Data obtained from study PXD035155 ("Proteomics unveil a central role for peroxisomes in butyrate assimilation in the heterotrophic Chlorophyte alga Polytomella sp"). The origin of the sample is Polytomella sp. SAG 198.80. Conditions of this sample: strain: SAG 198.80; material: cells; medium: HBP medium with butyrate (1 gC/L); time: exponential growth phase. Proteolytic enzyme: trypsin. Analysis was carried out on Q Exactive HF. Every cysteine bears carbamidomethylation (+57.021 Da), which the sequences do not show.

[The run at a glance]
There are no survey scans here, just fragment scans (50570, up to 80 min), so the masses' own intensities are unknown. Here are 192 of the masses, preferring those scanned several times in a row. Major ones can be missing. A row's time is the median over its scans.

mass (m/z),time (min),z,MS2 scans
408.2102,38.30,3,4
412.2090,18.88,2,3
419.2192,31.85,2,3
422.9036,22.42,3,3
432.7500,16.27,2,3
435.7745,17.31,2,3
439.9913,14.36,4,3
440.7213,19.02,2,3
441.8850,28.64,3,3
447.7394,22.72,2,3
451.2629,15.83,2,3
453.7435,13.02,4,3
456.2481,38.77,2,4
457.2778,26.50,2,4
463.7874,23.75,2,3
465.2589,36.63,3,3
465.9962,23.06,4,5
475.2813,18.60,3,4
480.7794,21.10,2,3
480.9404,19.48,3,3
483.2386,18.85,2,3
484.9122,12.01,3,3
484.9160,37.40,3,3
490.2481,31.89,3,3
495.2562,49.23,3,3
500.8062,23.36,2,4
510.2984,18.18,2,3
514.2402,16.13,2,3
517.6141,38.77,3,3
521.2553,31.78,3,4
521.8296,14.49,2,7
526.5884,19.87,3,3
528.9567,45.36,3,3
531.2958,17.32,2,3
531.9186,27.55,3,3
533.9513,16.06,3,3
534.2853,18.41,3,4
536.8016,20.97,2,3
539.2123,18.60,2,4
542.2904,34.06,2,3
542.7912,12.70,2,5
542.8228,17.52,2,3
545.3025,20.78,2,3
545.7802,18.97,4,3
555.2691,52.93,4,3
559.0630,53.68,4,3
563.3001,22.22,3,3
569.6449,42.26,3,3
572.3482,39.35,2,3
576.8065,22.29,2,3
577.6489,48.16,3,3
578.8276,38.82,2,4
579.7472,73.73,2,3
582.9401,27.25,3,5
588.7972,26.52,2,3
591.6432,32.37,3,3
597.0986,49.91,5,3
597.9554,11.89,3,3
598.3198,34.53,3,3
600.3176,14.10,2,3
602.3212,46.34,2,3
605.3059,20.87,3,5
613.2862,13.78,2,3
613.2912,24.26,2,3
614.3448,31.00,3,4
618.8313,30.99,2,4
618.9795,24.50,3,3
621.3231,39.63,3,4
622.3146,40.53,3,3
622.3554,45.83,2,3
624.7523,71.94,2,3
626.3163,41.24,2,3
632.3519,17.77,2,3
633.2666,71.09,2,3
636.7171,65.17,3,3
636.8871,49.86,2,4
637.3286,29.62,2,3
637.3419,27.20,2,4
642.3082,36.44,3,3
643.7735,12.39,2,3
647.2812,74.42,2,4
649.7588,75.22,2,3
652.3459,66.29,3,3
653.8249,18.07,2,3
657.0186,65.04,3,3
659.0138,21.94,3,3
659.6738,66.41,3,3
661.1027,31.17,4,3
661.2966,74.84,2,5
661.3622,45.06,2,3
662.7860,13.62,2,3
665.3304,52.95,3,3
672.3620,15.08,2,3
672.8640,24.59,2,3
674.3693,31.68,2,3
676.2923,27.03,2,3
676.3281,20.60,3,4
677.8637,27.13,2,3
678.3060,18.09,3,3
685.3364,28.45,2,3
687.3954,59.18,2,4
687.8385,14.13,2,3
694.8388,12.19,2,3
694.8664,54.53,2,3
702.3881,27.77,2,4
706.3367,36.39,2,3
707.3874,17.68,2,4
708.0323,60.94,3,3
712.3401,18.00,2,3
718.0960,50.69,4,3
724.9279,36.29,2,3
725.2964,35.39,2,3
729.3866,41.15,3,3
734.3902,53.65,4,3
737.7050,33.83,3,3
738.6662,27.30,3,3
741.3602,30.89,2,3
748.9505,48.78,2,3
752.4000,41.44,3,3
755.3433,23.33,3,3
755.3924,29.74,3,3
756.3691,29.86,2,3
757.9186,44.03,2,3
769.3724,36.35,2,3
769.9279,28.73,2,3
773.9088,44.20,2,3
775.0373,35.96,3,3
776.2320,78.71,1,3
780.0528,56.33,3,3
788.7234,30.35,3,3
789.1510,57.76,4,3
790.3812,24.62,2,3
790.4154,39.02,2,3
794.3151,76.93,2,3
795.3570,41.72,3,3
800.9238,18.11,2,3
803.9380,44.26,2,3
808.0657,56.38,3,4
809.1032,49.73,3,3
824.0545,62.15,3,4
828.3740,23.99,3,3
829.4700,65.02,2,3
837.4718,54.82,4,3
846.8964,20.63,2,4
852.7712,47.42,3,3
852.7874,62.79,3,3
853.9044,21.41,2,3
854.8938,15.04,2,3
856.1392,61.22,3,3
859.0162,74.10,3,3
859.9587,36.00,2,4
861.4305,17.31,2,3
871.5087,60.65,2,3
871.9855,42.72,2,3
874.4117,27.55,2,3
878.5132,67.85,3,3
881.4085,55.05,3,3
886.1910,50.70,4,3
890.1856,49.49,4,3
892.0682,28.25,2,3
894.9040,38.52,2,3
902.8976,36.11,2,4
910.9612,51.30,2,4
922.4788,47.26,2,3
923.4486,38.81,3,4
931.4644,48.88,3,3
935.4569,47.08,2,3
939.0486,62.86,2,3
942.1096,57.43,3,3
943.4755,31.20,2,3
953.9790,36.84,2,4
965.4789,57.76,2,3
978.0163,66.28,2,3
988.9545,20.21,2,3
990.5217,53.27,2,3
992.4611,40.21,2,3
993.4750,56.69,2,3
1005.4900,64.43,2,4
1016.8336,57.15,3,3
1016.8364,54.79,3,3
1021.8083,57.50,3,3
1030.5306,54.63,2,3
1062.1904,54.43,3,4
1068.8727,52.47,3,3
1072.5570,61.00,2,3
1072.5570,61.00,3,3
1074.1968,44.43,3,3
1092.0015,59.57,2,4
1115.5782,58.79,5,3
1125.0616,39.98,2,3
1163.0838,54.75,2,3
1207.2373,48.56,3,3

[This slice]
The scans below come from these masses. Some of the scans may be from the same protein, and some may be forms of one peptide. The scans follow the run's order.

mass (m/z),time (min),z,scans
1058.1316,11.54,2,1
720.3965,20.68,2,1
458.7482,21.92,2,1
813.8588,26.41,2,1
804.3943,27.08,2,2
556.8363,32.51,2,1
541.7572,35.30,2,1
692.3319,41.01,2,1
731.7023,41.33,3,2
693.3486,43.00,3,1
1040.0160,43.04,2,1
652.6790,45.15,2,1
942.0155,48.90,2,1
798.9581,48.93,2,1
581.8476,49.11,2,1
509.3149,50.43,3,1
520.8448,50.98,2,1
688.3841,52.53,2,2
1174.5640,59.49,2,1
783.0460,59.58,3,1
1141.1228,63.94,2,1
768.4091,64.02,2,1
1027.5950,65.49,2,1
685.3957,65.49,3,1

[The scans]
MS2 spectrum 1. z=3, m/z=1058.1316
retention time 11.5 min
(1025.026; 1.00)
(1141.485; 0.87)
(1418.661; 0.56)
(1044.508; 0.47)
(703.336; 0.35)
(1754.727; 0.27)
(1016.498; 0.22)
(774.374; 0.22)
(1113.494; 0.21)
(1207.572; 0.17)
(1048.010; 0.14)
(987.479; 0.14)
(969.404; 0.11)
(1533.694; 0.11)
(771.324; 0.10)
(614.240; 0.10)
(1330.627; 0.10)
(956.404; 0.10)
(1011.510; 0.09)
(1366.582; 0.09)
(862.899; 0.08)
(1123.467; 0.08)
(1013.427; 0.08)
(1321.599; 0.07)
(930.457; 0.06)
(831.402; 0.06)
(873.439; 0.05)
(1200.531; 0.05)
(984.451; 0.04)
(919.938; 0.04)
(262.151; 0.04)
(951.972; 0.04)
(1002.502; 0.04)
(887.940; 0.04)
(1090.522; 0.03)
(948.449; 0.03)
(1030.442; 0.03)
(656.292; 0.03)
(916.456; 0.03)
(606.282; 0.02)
Interpretation: TAPRDDDGQGQPQGSEDPNYGGGVAPGTADSR
Match confidence: almost certain
Also possible: none close
From: non-specific serine/threonine protein kinase (PPAR00522_LOCUS7759, A0A7S0UWP0, Polytomella parva)
Peaks accounted for: 262.151 y2, 606.282 y6, 614.240 internal PQGSED, 656.292 b6, 703.336 y7, 771.324 b7, 774.374 y8, 873.439 y9, 930.457 y10, 956.404 b9, 987.479 y11, 1013.427 b10, 1044.508 y12, 1113.494 a11, 1123.467 b11-H2O, 1141.485 b11, 1207.572 y13, 1321.599 y14, 1366.582 b13, 1418.661 y15, 1533.694 y16, 1754.727 b17

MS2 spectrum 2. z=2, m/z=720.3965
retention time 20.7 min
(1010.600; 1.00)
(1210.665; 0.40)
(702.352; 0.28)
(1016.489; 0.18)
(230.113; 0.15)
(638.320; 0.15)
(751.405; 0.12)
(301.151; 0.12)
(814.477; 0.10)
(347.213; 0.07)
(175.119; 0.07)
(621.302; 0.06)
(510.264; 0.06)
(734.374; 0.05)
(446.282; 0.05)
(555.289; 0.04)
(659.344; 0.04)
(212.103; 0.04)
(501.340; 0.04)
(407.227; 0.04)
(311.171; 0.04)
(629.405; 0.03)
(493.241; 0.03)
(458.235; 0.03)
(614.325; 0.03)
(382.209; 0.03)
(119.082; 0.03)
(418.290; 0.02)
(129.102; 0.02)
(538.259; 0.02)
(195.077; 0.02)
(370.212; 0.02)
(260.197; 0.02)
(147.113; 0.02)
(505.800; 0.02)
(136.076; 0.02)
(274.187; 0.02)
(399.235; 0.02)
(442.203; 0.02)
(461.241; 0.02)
Interpretation: TQAEPVNAQQILK
Match confidence: almost certain
Also possible: none close
From: Uncharacterized protein (PPAR00522_LOCUS695, A0A7S0UMR7, Polytomella parva)
Peaks accounted for: 129.102 y1-H2O, 147.113 y1, 212.103 b2-H2O, 230.113 b2, 260.197 y2, 301.151 b3, 311.171 internal PVN, 382.209 internal PVNA, 442.203 internal NAQQ, 501.340 y4, 505.800 y9^2+, 510.264 internal PVNAQ, 629.405 y5, 814.477 y7, 1010.600 y9

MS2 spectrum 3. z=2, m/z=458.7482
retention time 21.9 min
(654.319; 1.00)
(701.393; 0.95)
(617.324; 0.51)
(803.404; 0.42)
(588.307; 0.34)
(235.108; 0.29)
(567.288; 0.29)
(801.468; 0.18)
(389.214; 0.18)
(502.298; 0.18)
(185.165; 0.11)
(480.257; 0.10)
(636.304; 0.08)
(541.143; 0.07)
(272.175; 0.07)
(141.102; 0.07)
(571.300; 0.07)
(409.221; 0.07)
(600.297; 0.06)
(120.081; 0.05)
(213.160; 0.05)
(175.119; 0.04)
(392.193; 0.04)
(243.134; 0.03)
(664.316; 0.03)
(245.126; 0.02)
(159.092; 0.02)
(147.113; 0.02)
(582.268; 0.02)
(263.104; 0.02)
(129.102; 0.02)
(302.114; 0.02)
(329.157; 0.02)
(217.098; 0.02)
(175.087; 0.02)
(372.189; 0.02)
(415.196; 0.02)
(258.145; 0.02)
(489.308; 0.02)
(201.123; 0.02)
Interpretation: IWDIGGQK
Match confidence: almost certain
Also possible: none close
From: ADP-ribosylation factor-like protein 3 (PPAR00522_LOCUS6771, A0A7S0YB38, Polytomella parva)
Peaks accounted for: 129.102 y1-H2O, 147.113 y1, 159.092 Imm-W, 258.145 y2-NH3, 272.175 a2, 372.189 y4-NH3, 389.214 y4, 415.196 b3, 502.298 y5, 567.288 b5-H2O, 600.297 y6-NH3, 617.324 y6, 803.404 y7

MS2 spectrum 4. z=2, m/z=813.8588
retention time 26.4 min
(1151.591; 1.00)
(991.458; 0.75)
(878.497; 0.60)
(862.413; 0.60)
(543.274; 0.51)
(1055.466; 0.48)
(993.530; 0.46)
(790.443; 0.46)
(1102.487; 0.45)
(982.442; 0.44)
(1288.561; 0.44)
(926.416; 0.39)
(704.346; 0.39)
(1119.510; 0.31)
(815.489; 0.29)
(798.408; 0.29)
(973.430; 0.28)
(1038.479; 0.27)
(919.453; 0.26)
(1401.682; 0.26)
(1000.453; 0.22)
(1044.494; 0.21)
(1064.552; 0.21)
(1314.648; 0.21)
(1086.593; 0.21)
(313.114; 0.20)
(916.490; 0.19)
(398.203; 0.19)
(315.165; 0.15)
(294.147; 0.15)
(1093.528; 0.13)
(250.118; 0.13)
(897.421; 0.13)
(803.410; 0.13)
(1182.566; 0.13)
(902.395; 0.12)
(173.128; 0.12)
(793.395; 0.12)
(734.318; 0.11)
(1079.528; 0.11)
Interpretation: EGSGLQEGM(ox)EWLM(ox)K
Match confidence: about even
Also possible: none close
From: ADP-ribosylation factor-like protein 3 (PPAR00522_LOCUS6771, A0A7S0YB38, Polytomella parva), if the peptide is right
Peaks accounted for: 294.147 y2, 313.114 b4-H2O, 704.346 y5-H2O, 862.413 y7-CH4SO, 926.416 y7, 991.458 y8-CH4SO, 1055.466 y8, 1119.510 y9-CH4SO

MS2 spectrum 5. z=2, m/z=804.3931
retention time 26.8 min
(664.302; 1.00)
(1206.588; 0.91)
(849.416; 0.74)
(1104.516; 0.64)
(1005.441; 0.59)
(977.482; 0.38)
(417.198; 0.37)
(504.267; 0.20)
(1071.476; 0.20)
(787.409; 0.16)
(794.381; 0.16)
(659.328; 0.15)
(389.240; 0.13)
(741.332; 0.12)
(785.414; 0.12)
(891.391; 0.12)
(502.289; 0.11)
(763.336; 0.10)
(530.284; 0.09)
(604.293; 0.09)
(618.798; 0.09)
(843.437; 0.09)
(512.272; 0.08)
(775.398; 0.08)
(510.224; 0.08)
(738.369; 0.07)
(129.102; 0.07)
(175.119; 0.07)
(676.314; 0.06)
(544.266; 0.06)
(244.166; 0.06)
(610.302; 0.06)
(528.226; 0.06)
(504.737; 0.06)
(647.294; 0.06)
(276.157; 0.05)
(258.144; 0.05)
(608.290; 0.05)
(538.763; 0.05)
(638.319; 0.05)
Interpretation: unknown

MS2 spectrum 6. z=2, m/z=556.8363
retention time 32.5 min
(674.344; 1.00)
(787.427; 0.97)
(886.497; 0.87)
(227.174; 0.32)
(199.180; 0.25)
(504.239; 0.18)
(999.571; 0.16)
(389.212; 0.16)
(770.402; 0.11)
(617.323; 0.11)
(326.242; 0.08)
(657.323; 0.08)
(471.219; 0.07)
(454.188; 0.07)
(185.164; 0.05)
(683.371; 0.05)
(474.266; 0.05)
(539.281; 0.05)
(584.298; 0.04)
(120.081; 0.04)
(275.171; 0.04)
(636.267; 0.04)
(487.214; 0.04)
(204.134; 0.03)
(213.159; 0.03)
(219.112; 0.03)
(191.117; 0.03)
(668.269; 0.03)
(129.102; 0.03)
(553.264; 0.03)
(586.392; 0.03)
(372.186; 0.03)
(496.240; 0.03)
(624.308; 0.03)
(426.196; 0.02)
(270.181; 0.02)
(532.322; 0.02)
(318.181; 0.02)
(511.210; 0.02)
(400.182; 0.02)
Interpretation: ILVLGLDNAGK
Match confidence: almost certain
Also possible: none close
From: ADP-ribosylation factor-like protein 3 (PPAR00522_LOCUS6771, A0A7S0YB38, Polytomella parva)
Peaks accounted for: 129.102 y1-H2O, 185.164 internal LV-CO, 199.180 a2, 204.134 y2, 213.159 internal LV, 227.174 b2, 270.181 internal VLG, 275.171 y3, 326.242 b3, 372.186 y4-NH3, 389.212 y4, 400.182 internal GLDN, 487.214 y5-NH3, 504.239 y5, 617.323 y6, 657.323 y7-NH3, 674.344 y7, 770.402 y8-NH3, 787.427 y8, 886.497 y9, 999.571 y10

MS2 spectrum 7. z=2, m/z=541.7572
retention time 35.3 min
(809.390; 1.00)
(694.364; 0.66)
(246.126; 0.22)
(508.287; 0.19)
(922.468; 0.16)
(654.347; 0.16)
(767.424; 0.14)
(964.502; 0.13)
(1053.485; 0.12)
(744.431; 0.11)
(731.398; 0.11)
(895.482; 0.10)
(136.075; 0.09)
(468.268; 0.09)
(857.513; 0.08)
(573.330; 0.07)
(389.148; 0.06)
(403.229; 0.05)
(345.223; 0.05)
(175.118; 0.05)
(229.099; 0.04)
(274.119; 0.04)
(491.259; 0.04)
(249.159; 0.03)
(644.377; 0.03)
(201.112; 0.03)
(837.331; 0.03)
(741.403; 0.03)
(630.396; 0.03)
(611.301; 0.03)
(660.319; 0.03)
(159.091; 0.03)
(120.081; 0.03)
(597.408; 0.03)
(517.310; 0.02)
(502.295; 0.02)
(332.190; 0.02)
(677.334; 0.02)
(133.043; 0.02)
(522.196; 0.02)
Interpretation: CLDWYGLR
Match confidence: almost certain
Also possible: none close
From: Uncharacterized protein (PPAR00522_LOCUS1249, A0A7S0UK00, Polytomella parva)
Peaks accounted for: 133.043 a1, 136.075 Imm-Y, 159.091 Imm-W, 175.118 y1, 246.126 a2, 274.119 b2, 345.223 y3, 389.148 b3, 491.259 y4-NH3, 508.287 y4, 522.196 internal DWYG, 677.334 y5-NH3, 694.364 y5, 809.390 y6, 922.468 y7

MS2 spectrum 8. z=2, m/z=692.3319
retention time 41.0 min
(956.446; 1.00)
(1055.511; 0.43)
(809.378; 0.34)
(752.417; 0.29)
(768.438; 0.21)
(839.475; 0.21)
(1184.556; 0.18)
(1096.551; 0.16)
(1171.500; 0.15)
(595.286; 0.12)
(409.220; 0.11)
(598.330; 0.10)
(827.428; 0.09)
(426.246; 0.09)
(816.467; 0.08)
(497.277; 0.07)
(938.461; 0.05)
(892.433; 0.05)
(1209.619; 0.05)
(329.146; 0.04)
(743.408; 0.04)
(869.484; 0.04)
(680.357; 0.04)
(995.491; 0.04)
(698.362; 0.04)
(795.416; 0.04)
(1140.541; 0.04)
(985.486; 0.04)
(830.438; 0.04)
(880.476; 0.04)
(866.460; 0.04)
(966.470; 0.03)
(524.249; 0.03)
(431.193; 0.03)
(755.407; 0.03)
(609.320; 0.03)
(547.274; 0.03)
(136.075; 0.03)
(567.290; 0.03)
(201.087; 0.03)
Interpretation: GAAEVFDVADSFR
Match confidence: almost certain
Also possible: none close
From: Uncharacterized protein (PPAR00522_LOCUS3001, A0A7S0UMB7, Polytomella parva)
Peaks accounted for: 201.087 internal AE, 329.146 b4, 409.220 y3, 524.249 y4, 595.286 y5, 809.378 y7, 956.446 y8, 1055.511 y9, 1184.556 y10

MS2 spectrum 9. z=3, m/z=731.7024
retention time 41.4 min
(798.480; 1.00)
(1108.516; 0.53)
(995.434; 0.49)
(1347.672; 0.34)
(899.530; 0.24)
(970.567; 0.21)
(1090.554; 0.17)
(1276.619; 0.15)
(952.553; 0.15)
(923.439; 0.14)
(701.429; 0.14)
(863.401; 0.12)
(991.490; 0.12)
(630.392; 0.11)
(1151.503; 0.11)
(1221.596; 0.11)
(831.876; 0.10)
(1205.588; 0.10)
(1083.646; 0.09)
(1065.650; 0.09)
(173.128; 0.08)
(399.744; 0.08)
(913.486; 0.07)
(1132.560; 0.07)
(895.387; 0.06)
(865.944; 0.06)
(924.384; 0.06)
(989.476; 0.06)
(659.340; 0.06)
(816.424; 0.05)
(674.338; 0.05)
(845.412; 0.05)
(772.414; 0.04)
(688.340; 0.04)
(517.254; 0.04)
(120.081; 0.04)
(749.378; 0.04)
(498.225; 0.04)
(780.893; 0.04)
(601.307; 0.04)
Interpretation: TMLAELIEALALEASMAEMR
Match confidence: about even
Also possible: none close
From: Uncharacterized protein (PPAR00522_LOCUS1835, A0A7S0UQL5, Polytomella parva), if the peptide is right
Peaks accounted for: 659.340 b6, 772.414 b7, 924.384 y8, 1108.516 y10, 1221.596 y11

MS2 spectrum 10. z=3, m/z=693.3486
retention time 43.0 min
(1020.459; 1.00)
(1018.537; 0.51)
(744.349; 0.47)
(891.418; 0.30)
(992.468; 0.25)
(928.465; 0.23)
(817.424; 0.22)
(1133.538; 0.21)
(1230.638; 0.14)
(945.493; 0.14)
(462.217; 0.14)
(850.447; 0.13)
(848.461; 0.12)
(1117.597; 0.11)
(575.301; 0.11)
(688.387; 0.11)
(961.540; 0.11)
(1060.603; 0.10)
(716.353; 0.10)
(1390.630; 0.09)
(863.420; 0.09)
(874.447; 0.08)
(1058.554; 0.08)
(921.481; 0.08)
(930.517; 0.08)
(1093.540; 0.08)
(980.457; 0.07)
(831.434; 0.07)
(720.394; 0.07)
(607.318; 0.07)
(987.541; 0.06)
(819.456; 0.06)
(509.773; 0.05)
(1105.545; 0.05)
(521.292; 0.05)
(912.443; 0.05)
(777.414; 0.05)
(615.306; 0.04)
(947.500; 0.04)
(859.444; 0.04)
Interpretation: RLEESEFELQELLGEEK
Match confidence: almost certain
Also possible: none close
From: ADP-ribosylation factor-like protein 3 (PPAR00522_LOCUS6771, A0A7S0YB38, Polytomella parva)
Peaks accounted for: 462.217 y4, 575.301 y5, 615.306 b5, 688.387 y6, 716.353 a6, 744.349 b6, 817.424 y7, 863.420 a7, 891.418 b7, 928.465 y8-NH3, 945.493 y8, 992.468 a8, 1020.459 b8, 1058.554 y9, 1105.545 a9, 1133.538 b9, 1390.630 b11
Likely also present: LQDIGLHAIVPASELLSSSK, 3+, precursor 693.39. Ions: 521.292 y5, 848.461 b8, 850.447 y8, 921.481 y9, 961.540 b9, 1018.537 y10, 1060.603 b10, 1117.597 y11

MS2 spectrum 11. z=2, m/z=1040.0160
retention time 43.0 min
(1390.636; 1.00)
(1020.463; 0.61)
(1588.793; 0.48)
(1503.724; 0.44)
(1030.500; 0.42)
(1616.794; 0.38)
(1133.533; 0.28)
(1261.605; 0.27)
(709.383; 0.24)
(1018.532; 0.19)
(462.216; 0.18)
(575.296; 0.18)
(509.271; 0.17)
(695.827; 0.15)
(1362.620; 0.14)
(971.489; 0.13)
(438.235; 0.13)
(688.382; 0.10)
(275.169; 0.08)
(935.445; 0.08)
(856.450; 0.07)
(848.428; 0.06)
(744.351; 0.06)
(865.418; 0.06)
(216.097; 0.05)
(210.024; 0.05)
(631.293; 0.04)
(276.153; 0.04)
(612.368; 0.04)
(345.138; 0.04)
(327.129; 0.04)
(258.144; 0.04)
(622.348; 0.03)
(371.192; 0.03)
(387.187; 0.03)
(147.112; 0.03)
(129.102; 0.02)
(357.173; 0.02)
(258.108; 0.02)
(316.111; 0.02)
Interpretation: RLEESEFELQELLGEEK with an M+1 precursor
Match confidence: almost certain
Also possible: none close
From: ADP-ribosylation factor-like protein 3 (PPAR00522_LOCUS6771, A0A7S0YB38, Polytomella parva)
Peaks accounted for: 129.102 y1-H2O, 147.112 y1, 258.108 internal QE, 258.144 y2-H2O, 276.153 y2, 316.111 internal GEE, 371.192 internal ELQ, 387.187 y3-H2O, 462.216 y4, 575.296 y5, 631.293 b10^2+, 688.382 y6, 695.827 b11^2+, 744.351 b6, 1020.463 b8, 1030.500 prec-H2O^2+, 1133.533 b9, 1261.605 b10, 1390.636 b11, 1503.724 b12, 1616.794 b13

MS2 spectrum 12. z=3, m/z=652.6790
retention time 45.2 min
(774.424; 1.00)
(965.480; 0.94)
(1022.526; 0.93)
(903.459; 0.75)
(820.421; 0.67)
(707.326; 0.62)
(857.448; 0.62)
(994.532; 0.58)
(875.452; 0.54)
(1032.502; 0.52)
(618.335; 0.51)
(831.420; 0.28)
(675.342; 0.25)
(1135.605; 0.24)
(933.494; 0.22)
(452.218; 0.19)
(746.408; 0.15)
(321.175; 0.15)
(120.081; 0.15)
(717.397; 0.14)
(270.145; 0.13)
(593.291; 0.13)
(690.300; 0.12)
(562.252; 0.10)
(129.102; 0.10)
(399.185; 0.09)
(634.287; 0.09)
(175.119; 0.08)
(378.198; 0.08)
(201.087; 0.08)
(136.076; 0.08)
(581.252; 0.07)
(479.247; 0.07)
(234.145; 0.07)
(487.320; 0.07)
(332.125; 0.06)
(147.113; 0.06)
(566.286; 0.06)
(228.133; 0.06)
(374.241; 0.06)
Interpretation: FREELVTFILNNTSSGK with an M+1 precursor
Match confidence: almost certain
Also possible: none close
From: PFU domain-containing protein (PPAR00522_LOCUS20632, A0A7S0VIL6, Polytomella parva)
Peaks accounted for: 120.081 Imm-F, 129.102 y1-H2O, 147.113 y1, 228.133 internal LN, 374.241 internal FIL, 378.198 y4, 479.247 y5, 562.252 b4, 593.291 y6, 675.342 b5, 690.300 y7-NH3, 707.326 y7, 774.424 b6, 820.421 y8, 857.448 b7-H2O, 875.452 b7, 933.494 y9, 994.532 a8, 1022.526 b8, 1135.605 b9

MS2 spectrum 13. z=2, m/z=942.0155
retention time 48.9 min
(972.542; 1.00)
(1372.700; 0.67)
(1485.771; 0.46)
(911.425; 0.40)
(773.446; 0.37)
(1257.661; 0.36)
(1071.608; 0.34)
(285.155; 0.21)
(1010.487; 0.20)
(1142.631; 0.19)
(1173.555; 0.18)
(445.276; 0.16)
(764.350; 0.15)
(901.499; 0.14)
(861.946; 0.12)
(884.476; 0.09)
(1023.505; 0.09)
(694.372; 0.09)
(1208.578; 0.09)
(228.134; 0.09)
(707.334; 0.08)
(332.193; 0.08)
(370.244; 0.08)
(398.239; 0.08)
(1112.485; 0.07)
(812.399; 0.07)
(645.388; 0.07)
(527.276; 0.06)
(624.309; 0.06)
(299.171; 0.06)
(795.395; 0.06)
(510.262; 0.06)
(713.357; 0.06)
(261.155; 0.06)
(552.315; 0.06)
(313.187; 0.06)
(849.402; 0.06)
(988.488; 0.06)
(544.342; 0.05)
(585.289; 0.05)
Interpretation: unassigned

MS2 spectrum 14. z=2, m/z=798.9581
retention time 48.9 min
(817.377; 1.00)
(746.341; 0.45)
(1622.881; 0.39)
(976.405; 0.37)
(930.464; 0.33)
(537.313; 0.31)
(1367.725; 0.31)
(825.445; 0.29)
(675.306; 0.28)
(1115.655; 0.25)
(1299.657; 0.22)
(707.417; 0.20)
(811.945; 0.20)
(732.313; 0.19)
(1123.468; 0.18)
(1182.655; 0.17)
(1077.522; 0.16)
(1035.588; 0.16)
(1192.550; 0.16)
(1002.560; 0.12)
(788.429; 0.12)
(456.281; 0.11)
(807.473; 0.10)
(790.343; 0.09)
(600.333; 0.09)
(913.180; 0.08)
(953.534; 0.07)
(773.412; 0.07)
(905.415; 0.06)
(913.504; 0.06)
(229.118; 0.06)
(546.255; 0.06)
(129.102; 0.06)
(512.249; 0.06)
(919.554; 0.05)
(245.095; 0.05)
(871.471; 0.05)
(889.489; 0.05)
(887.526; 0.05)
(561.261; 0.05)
Interpretation: no peptide assigned

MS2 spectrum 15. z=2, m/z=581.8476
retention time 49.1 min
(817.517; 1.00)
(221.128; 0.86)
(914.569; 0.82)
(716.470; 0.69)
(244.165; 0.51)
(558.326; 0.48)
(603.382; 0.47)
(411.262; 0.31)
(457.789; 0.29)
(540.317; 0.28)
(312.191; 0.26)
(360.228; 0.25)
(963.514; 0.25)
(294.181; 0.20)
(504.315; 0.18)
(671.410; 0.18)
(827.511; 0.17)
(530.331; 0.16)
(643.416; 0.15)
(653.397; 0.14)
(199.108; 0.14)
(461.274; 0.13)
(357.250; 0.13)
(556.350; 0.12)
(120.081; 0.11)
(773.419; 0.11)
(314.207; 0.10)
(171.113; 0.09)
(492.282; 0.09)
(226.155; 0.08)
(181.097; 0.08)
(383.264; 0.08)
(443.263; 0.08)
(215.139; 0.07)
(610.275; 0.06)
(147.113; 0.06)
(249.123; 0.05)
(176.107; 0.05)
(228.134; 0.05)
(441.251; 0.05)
Interpretation: VGLFLLFEPK
Match confidence: about even
Also possible: none close
From: HVA22-like protein (PPAR00522_LOCUS9697, A0A7S0UZ58, Polytomella parva), if the peptide is right
Peaks accounted for: 120.081 Imm-F, 147.113 y1, 226.155 y2-H2O, 244.165 y2, 530.331 b5, 643.416 b6

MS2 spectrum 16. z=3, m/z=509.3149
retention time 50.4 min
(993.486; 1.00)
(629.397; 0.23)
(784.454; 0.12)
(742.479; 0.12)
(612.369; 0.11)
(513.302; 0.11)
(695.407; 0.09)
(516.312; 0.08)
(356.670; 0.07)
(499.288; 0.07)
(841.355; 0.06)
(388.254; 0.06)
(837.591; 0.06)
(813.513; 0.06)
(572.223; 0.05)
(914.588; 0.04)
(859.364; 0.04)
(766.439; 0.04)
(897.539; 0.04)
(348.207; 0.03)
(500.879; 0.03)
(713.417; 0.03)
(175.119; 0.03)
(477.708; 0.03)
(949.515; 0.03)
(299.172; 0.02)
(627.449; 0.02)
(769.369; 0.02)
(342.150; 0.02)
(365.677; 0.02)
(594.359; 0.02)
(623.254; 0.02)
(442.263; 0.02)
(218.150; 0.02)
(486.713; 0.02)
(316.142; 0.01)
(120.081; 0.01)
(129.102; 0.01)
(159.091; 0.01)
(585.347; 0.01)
Interpretation: KLEAAVTALLQGLAK
Match confidence: almost certain
Also possible: none close
From: Arginine biosynthesis protein (A6XGV5, Polytomella parva)
Peaks accounted for: 129.102 y1-H2O, 218.150 y2, 299.172 internal LQG, 348.207 b7-H2O^2+, 388.254 y4, 442.263 b4, 499.288 y5-NH3, 513.302 b5, 516.312 y5, 594.359 b6-H2O, 612.369 b6, 629.397 y6, 695.407 b7-H2O, 713.417 b7, 742.479 y7, 766.439 b8-H2O, 784.454 b8, 813.513 y8, 897.539 b9

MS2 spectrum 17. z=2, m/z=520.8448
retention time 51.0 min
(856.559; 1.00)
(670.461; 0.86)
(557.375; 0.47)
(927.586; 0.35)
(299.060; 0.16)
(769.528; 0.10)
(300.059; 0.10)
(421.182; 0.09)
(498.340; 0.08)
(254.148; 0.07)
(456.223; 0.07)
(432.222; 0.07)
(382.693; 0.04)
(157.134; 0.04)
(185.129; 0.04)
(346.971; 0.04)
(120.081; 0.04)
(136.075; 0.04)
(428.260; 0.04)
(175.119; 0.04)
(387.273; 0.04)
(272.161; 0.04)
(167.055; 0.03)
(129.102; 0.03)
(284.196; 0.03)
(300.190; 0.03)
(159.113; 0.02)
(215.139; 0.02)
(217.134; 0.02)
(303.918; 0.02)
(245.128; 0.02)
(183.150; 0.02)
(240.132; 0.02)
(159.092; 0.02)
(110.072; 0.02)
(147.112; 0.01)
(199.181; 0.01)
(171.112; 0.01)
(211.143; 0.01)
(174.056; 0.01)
Interpretation: LASVLGLLVR
Match confidence: almost certain
Also possible: none close
From: Protein kinase domain-containing protein (PPAR00522_LOCUS12303, A0A7S0YL73, Polytomella parva)
Peaks accounted for: 157.134 a2, 171.112 internal LG, 175.119 y1, 185.129 b2, 254.148 b3-H2O, 272.161 b3, 284.196 internal LGL, 300.190 internal SVL, 387.273 y3, 557.375 y5, 670.461 y6, 769.528 y7, 856.559 y8

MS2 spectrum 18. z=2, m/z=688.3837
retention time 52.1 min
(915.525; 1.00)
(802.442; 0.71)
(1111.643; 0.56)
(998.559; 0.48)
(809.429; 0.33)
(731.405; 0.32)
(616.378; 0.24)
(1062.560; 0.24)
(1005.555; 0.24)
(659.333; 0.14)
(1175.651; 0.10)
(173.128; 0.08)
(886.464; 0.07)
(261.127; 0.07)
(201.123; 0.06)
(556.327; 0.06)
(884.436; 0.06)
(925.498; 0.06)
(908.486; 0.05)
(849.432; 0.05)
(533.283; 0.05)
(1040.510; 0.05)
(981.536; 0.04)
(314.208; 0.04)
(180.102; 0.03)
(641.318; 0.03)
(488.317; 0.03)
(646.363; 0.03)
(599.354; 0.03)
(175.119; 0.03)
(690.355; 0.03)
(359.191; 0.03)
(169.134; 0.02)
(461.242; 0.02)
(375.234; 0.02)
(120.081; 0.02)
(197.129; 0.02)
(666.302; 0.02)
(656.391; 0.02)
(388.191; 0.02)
Interpretation: TVLM(ox)LADQLLSR
Match confidence: almost certain
Also possible: none close
From: non-specific serine/threonine protein kinase (PPAR00522_LOCUS7759, A0A7S0UWP0, Polytomella parva)
Peaks accounted for: 173.128 a2, 175.119 y1, 201.123 b2, 261.127 internal LM(ox), 314.208 b3, 375.234 y3, 461.242 b4, 488.317 y4, 599.354 y5-NH3, 616.378 y5, 731.405 y6, 802.442 y7, 915.525 y8, 998.559 y9-CH4SO, 1062.560 y9, 1111.643 y10-CH4SO, 1175.651 y10

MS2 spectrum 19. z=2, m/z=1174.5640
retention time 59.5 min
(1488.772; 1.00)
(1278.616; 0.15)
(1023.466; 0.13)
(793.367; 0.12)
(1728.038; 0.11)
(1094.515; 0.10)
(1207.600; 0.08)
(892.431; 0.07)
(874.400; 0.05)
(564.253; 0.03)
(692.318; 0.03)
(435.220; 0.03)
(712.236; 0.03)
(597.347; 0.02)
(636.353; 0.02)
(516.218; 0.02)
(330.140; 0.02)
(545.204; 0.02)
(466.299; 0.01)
Interpretation: SNQWDDIPIALAMVTQESGGSK with an M+1 precursor
Match confidence: almost certain
Also possible: none close
From: Uncharacterized protein (PPAR00522_LOCUS19338, A0A7S0VFH5, Polytomella parva)
Peaks accounted for: 330.140 b3, 435.220 y5, 466.299 internal PIALA, 516.218 b4, 564.253 y6, 692.318 y7, 793.367 y8, 892.431 y9, 1023.466 y10, 1094.515 y11, 1207.600 y12, 1278.616 y13, 1488.772 y15

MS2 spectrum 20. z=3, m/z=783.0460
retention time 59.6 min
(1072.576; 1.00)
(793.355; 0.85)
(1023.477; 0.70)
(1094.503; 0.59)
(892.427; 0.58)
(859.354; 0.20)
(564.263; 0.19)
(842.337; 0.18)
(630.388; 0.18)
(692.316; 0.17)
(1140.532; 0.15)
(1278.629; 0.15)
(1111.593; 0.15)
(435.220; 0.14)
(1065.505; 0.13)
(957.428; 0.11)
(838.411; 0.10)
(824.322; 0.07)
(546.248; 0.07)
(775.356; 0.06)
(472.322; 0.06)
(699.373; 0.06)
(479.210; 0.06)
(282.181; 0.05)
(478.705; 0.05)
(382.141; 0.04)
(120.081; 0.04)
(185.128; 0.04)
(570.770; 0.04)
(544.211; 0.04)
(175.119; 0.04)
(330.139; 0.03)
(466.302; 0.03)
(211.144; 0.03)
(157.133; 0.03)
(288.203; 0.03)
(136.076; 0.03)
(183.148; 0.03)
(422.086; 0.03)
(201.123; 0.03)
Interpretation: SNQWDDIPIALAMVTQESGGSK
Match confidence: almost certain
Also possible: none close
From: Uncharacterized protein (PPAR00522_LOCUS19338, A0A7S0VFH5, Polytomella parva)
Peaks accounted for: 157.133 internal IA-CO, 183.148 internal IP-CO, 185.128 internal IA, 201.123 internal VT, 211.144 internal IP, 282.181 internal PIA, 330.139 b3, 435.220 y5, 466.302 internal PIALA, 544.211 internal NQWD, 546.248 y6-H2O, 564.263 y6, 692.316 y7, 775.356 y8-H2O, 793.355 y8, 842.337 b7-NH3, 859.354 b7, 892.427 y9, 1023.477 y10, 1094.503 y11, 1140.532 b10, 1278.629 y13

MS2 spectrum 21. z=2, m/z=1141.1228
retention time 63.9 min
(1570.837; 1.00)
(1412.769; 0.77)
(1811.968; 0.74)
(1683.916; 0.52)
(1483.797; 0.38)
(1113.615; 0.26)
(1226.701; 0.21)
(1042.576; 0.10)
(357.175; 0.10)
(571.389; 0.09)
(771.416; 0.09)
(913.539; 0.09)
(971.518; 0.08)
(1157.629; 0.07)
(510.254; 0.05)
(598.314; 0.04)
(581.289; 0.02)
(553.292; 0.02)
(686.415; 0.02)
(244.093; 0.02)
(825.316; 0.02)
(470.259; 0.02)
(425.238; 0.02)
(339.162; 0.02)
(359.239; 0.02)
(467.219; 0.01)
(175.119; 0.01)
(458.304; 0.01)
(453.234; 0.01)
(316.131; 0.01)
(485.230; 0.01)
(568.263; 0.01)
Interpretation: QDLIGALSAGEIAENLDLVAIR
Match confidence: almost certain
Also possible: none close
From: ADP-ribosylation factor-like protein 3 (PPAR00522_LOCUS6771, A0A7S0YB38, Polytomella parva)
Peaks accounted for: 175.119 y1, 244.093 b2, 339.162 b3-H2O, 357.175 b3, 359.239 y3, 453.234 b4-NH3, 458.304 y4, 470.259 b4, 510.254 b5-NH3, 571.389 y5, 581.289 b6-NH3, 598.314 b6, 686.415 y6, 913.539 y8, 1042.576 y9, 1113.615 y10, 1226.701 y11, 1412.769 y13, 1483.797 y14, 1570.837 y15, 1683.916 y16, 1811.968 y18

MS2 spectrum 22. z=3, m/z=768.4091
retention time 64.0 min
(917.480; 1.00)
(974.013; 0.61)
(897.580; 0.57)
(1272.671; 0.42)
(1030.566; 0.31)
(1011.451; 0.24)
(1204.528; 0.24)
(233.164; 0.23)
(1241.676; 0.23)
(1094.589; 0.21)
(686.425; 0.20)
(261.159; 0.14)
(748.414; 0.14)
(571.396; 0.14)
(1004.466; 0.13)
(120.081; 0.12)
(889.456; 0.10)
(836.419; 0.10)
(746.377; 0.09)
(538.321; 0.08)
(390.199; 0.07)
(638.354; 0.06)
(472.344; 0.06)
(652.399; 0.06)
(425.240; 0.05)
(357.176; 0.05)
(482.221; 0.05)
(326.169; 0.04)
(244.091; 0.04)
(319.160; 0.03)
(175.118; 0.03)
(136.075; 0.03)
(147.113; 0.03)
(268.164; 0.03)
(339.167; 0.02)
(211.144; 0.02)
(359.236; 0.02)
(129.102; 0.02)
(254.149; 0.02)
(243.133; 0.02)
Interpretation: QDLIGALSAGEIAENLDLVAIR plus a sodium ion in place of a proton (+21.982 Da), site not determined
Match confidence: about even
Also possible: none close
From: ADP-ribosylation factor-like protein 3 (PPAR00522_LOCUS6771, A0A7S0YB38, Polytomella parva), if the peptide is right
Peaks accounted for: 175.118 y1, 244.091 b2, 339.167 b3-H2O, 357.176 b3, 359.236 y3, 571.396 y5, 686.425 y6, 917.480 y18^2+, 974.013 y19^2+, 1030.566 y20^2+

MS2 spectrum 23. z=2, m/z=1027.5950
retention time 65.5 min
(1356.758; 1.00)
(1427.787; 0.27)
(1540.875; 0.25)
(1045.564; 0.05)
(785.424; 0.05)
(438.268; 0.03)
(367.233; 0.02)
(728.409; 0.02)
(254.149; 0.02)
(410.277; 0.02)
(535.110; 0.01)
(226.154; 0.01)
Interpretation: LFPGVLAPTLFLGPLAASGGR
Match confidence: highly likely
Also possible: none close
From: Uncharacterized protein (PPAR00522_LOCUS15857, A0A7S0V787, Polytomella parva)
Peaks accounted for: 254.149 internal PGV, 367.233 internal PGVL, 438.268 internal PGVLA, 728.409 y8, 785.424 y9, 1045.564 y11, 1356.758 y14, 1427.787 y15, 1540.875 y16

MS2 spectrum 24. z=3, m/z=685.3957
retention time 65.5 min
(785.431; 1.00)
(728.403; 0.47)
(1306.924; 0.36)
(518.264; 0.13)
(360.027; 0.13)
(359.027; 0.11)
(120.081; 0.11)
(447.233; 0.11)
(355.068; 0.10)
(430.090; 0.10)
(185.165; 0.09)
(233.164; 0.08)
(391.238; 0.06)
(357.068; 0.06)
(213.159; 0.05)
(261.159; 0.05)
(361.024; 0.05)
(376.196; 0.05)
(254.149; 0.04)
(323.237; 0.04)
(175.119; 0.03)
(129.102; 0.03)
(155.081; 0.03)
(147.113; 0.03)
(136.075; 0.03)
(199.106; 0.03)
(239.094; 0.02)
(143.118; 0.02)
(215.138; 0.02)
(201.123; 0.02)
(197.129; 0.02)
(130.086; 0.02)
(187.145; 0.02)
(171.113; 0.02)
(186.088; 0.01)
Interpretation: LFPGVLAPTLFLGPLAASGGR
Match confidence: highly likely
Also possible: none close
From: Uncharacterized protein (PPAR00522_LOCUS15857, A0A7S0V787, Polytomella parva)
Peaks accounted for: 120.081 Imm-F, 143.118 internal LG-CO, 155.081 internal PG, 171.113 internal LG, 175.119 y1, 185.165 internal VL-CO, 187.145 internal TL-CO, 197.129 internal TL-H2O, 199.106 internal PT, 213.159 internal VL, 215.138 internal TL, 233.164 a2, 254.149 internal PGV, 261.159 b2, 376.196 y4, 447.233 y5, 518.264 y6, 728.403 y8, 785.431 y9

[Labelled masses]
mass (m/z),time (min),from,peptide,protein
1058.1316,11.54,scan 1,TAPRDDDGQGQPQGSEDPNYGGGVAPGTADSR,non-specific serine/threonine protein kinase (A0A7S0UWP0)
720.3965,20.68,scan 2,TQAEPVNAQQILK,Uncharacterized protein (A0A7S0UMR7)
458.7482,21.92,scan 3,IWDIGGQK,ADP-ribosylation factor-like protein 3 (A0A7S0YB38)
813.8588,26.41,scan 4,EGSGLQEGM(ox)EWLM(ox)K (uncertain),"ADP-ribosylation factor-like protein 3 (A0A7S0YB38), if the peptide is right"
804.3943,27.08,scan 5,unknown,-
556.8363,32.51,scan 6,ILVLGLDNAGK,ADP-ribosylation factor-like protein 3 (A0A7S0YB38)
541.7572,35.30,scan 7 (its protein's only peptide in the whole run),CLDWYGLR,Uncharacterized protein (A0A7S0UK00) (rests on one peptide)
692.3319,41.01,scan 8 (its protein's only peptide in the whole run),GAAEVFDVADSFR,Uncharacterized protein (A0A7S0UMB7) (rests on one peptide)
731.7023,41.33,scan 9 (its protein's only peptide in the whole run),TMLAELIEALALEASMAEMR (uncertain),"Uncharacterized protein (A0A7S0UQL5), if the peptide is right (rests on one peptide)"
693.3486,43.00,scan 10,RLEESEFELQELLGEEK,ADP-ribosylation factor-like protein 3 (A0A7S0YB38)
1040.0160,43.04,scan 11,RLEESEFELQELLGEEK with an M+1 precursor,ADP-ribosylation factor-like protein 3 (A0A7S0YB38)
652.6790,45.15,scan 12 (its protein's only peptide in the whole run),FREELVTFILNNTSSGK with an M+1 precursor,PFU domain-containing protein (A0A7S0VIL6) (rests on one peptide)
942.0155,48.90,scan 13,unknown,-
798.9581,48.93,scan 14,unknown,-
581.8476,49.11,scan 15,VGLFLLFEPK (uncertain),"HVA22-like protein (A0A7S0UZ58), if the peptide is right"
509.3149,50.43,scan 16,KLEAAVTALLQGLAK,Arginine biosynthesis protein (A6XGV5)
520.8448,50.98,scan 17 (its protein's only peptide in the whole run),LASVLGLLVR,Protein kinase domain-containing protein (A0A7S0YL73) (rests on one peptide)
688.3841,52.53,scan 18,TVLM(ox)LADQLLSR,non-specific serine/threonine protein kinase (A0A7S0UWP0)
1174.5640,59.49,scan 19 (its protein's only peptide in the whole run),SNQWDDIPIALAMVTQESGGSK with an M+1 precursor,Uncharacterized protein (A0A7S0VFH5) (rests on one peptide)
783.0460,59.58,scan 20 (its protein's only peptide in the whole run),SNQWDDIPIALAMVTQESGGSK,Uncharacterized protein (A0A7S0VFH5) (rests on one peptide)
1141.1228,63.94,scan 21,QDLIGALSAGEIAENLDLVAIR,ADP-ribosylation factor-like protein 3 (A0A7S0YB38)
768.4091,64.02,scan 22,"QDLIGALSAGEIAENLDLVAIR plus a sodium ion in place of a proton (+21.982 Da), site not determined (only a guess)","ADP-ribosylation factor-like protein 3 (A0A7S0YB38), if the peptide is right"
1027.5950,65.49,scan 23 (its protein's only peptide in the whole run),LFPGVLAPTLFLGPLAASGGR,Uncharacterized protein (A0A7S0V787) (rests on one peptide)
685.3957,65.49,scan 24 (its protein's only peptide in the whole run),LFPGVLAPTLFLGPLAASGGR,Uncharacterized protein (A0A7S0V787) (rests on one peptide)

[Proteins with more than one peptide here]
- Scans 1 and 18: 2 peptides of non-specific serine/threonine protein kinase (PPAR00522_LOCUS7759, A0A7S0UWP0, Polytomella parva). These scans cover residues 106-117 and 307-338 of its 343 residues.
- Scans 3, 6, 10, 11 and 21: 4 peptides of ADP-ribosylation factor-like protein 3 (PPAR00522_LOCUS6771, A0A7S0YB38, Polytomella parva). These scans cover residues 19-29, 64-71, 98-114 and 127-148 of its 177 residues. Scans 4 and 22 may belong here too.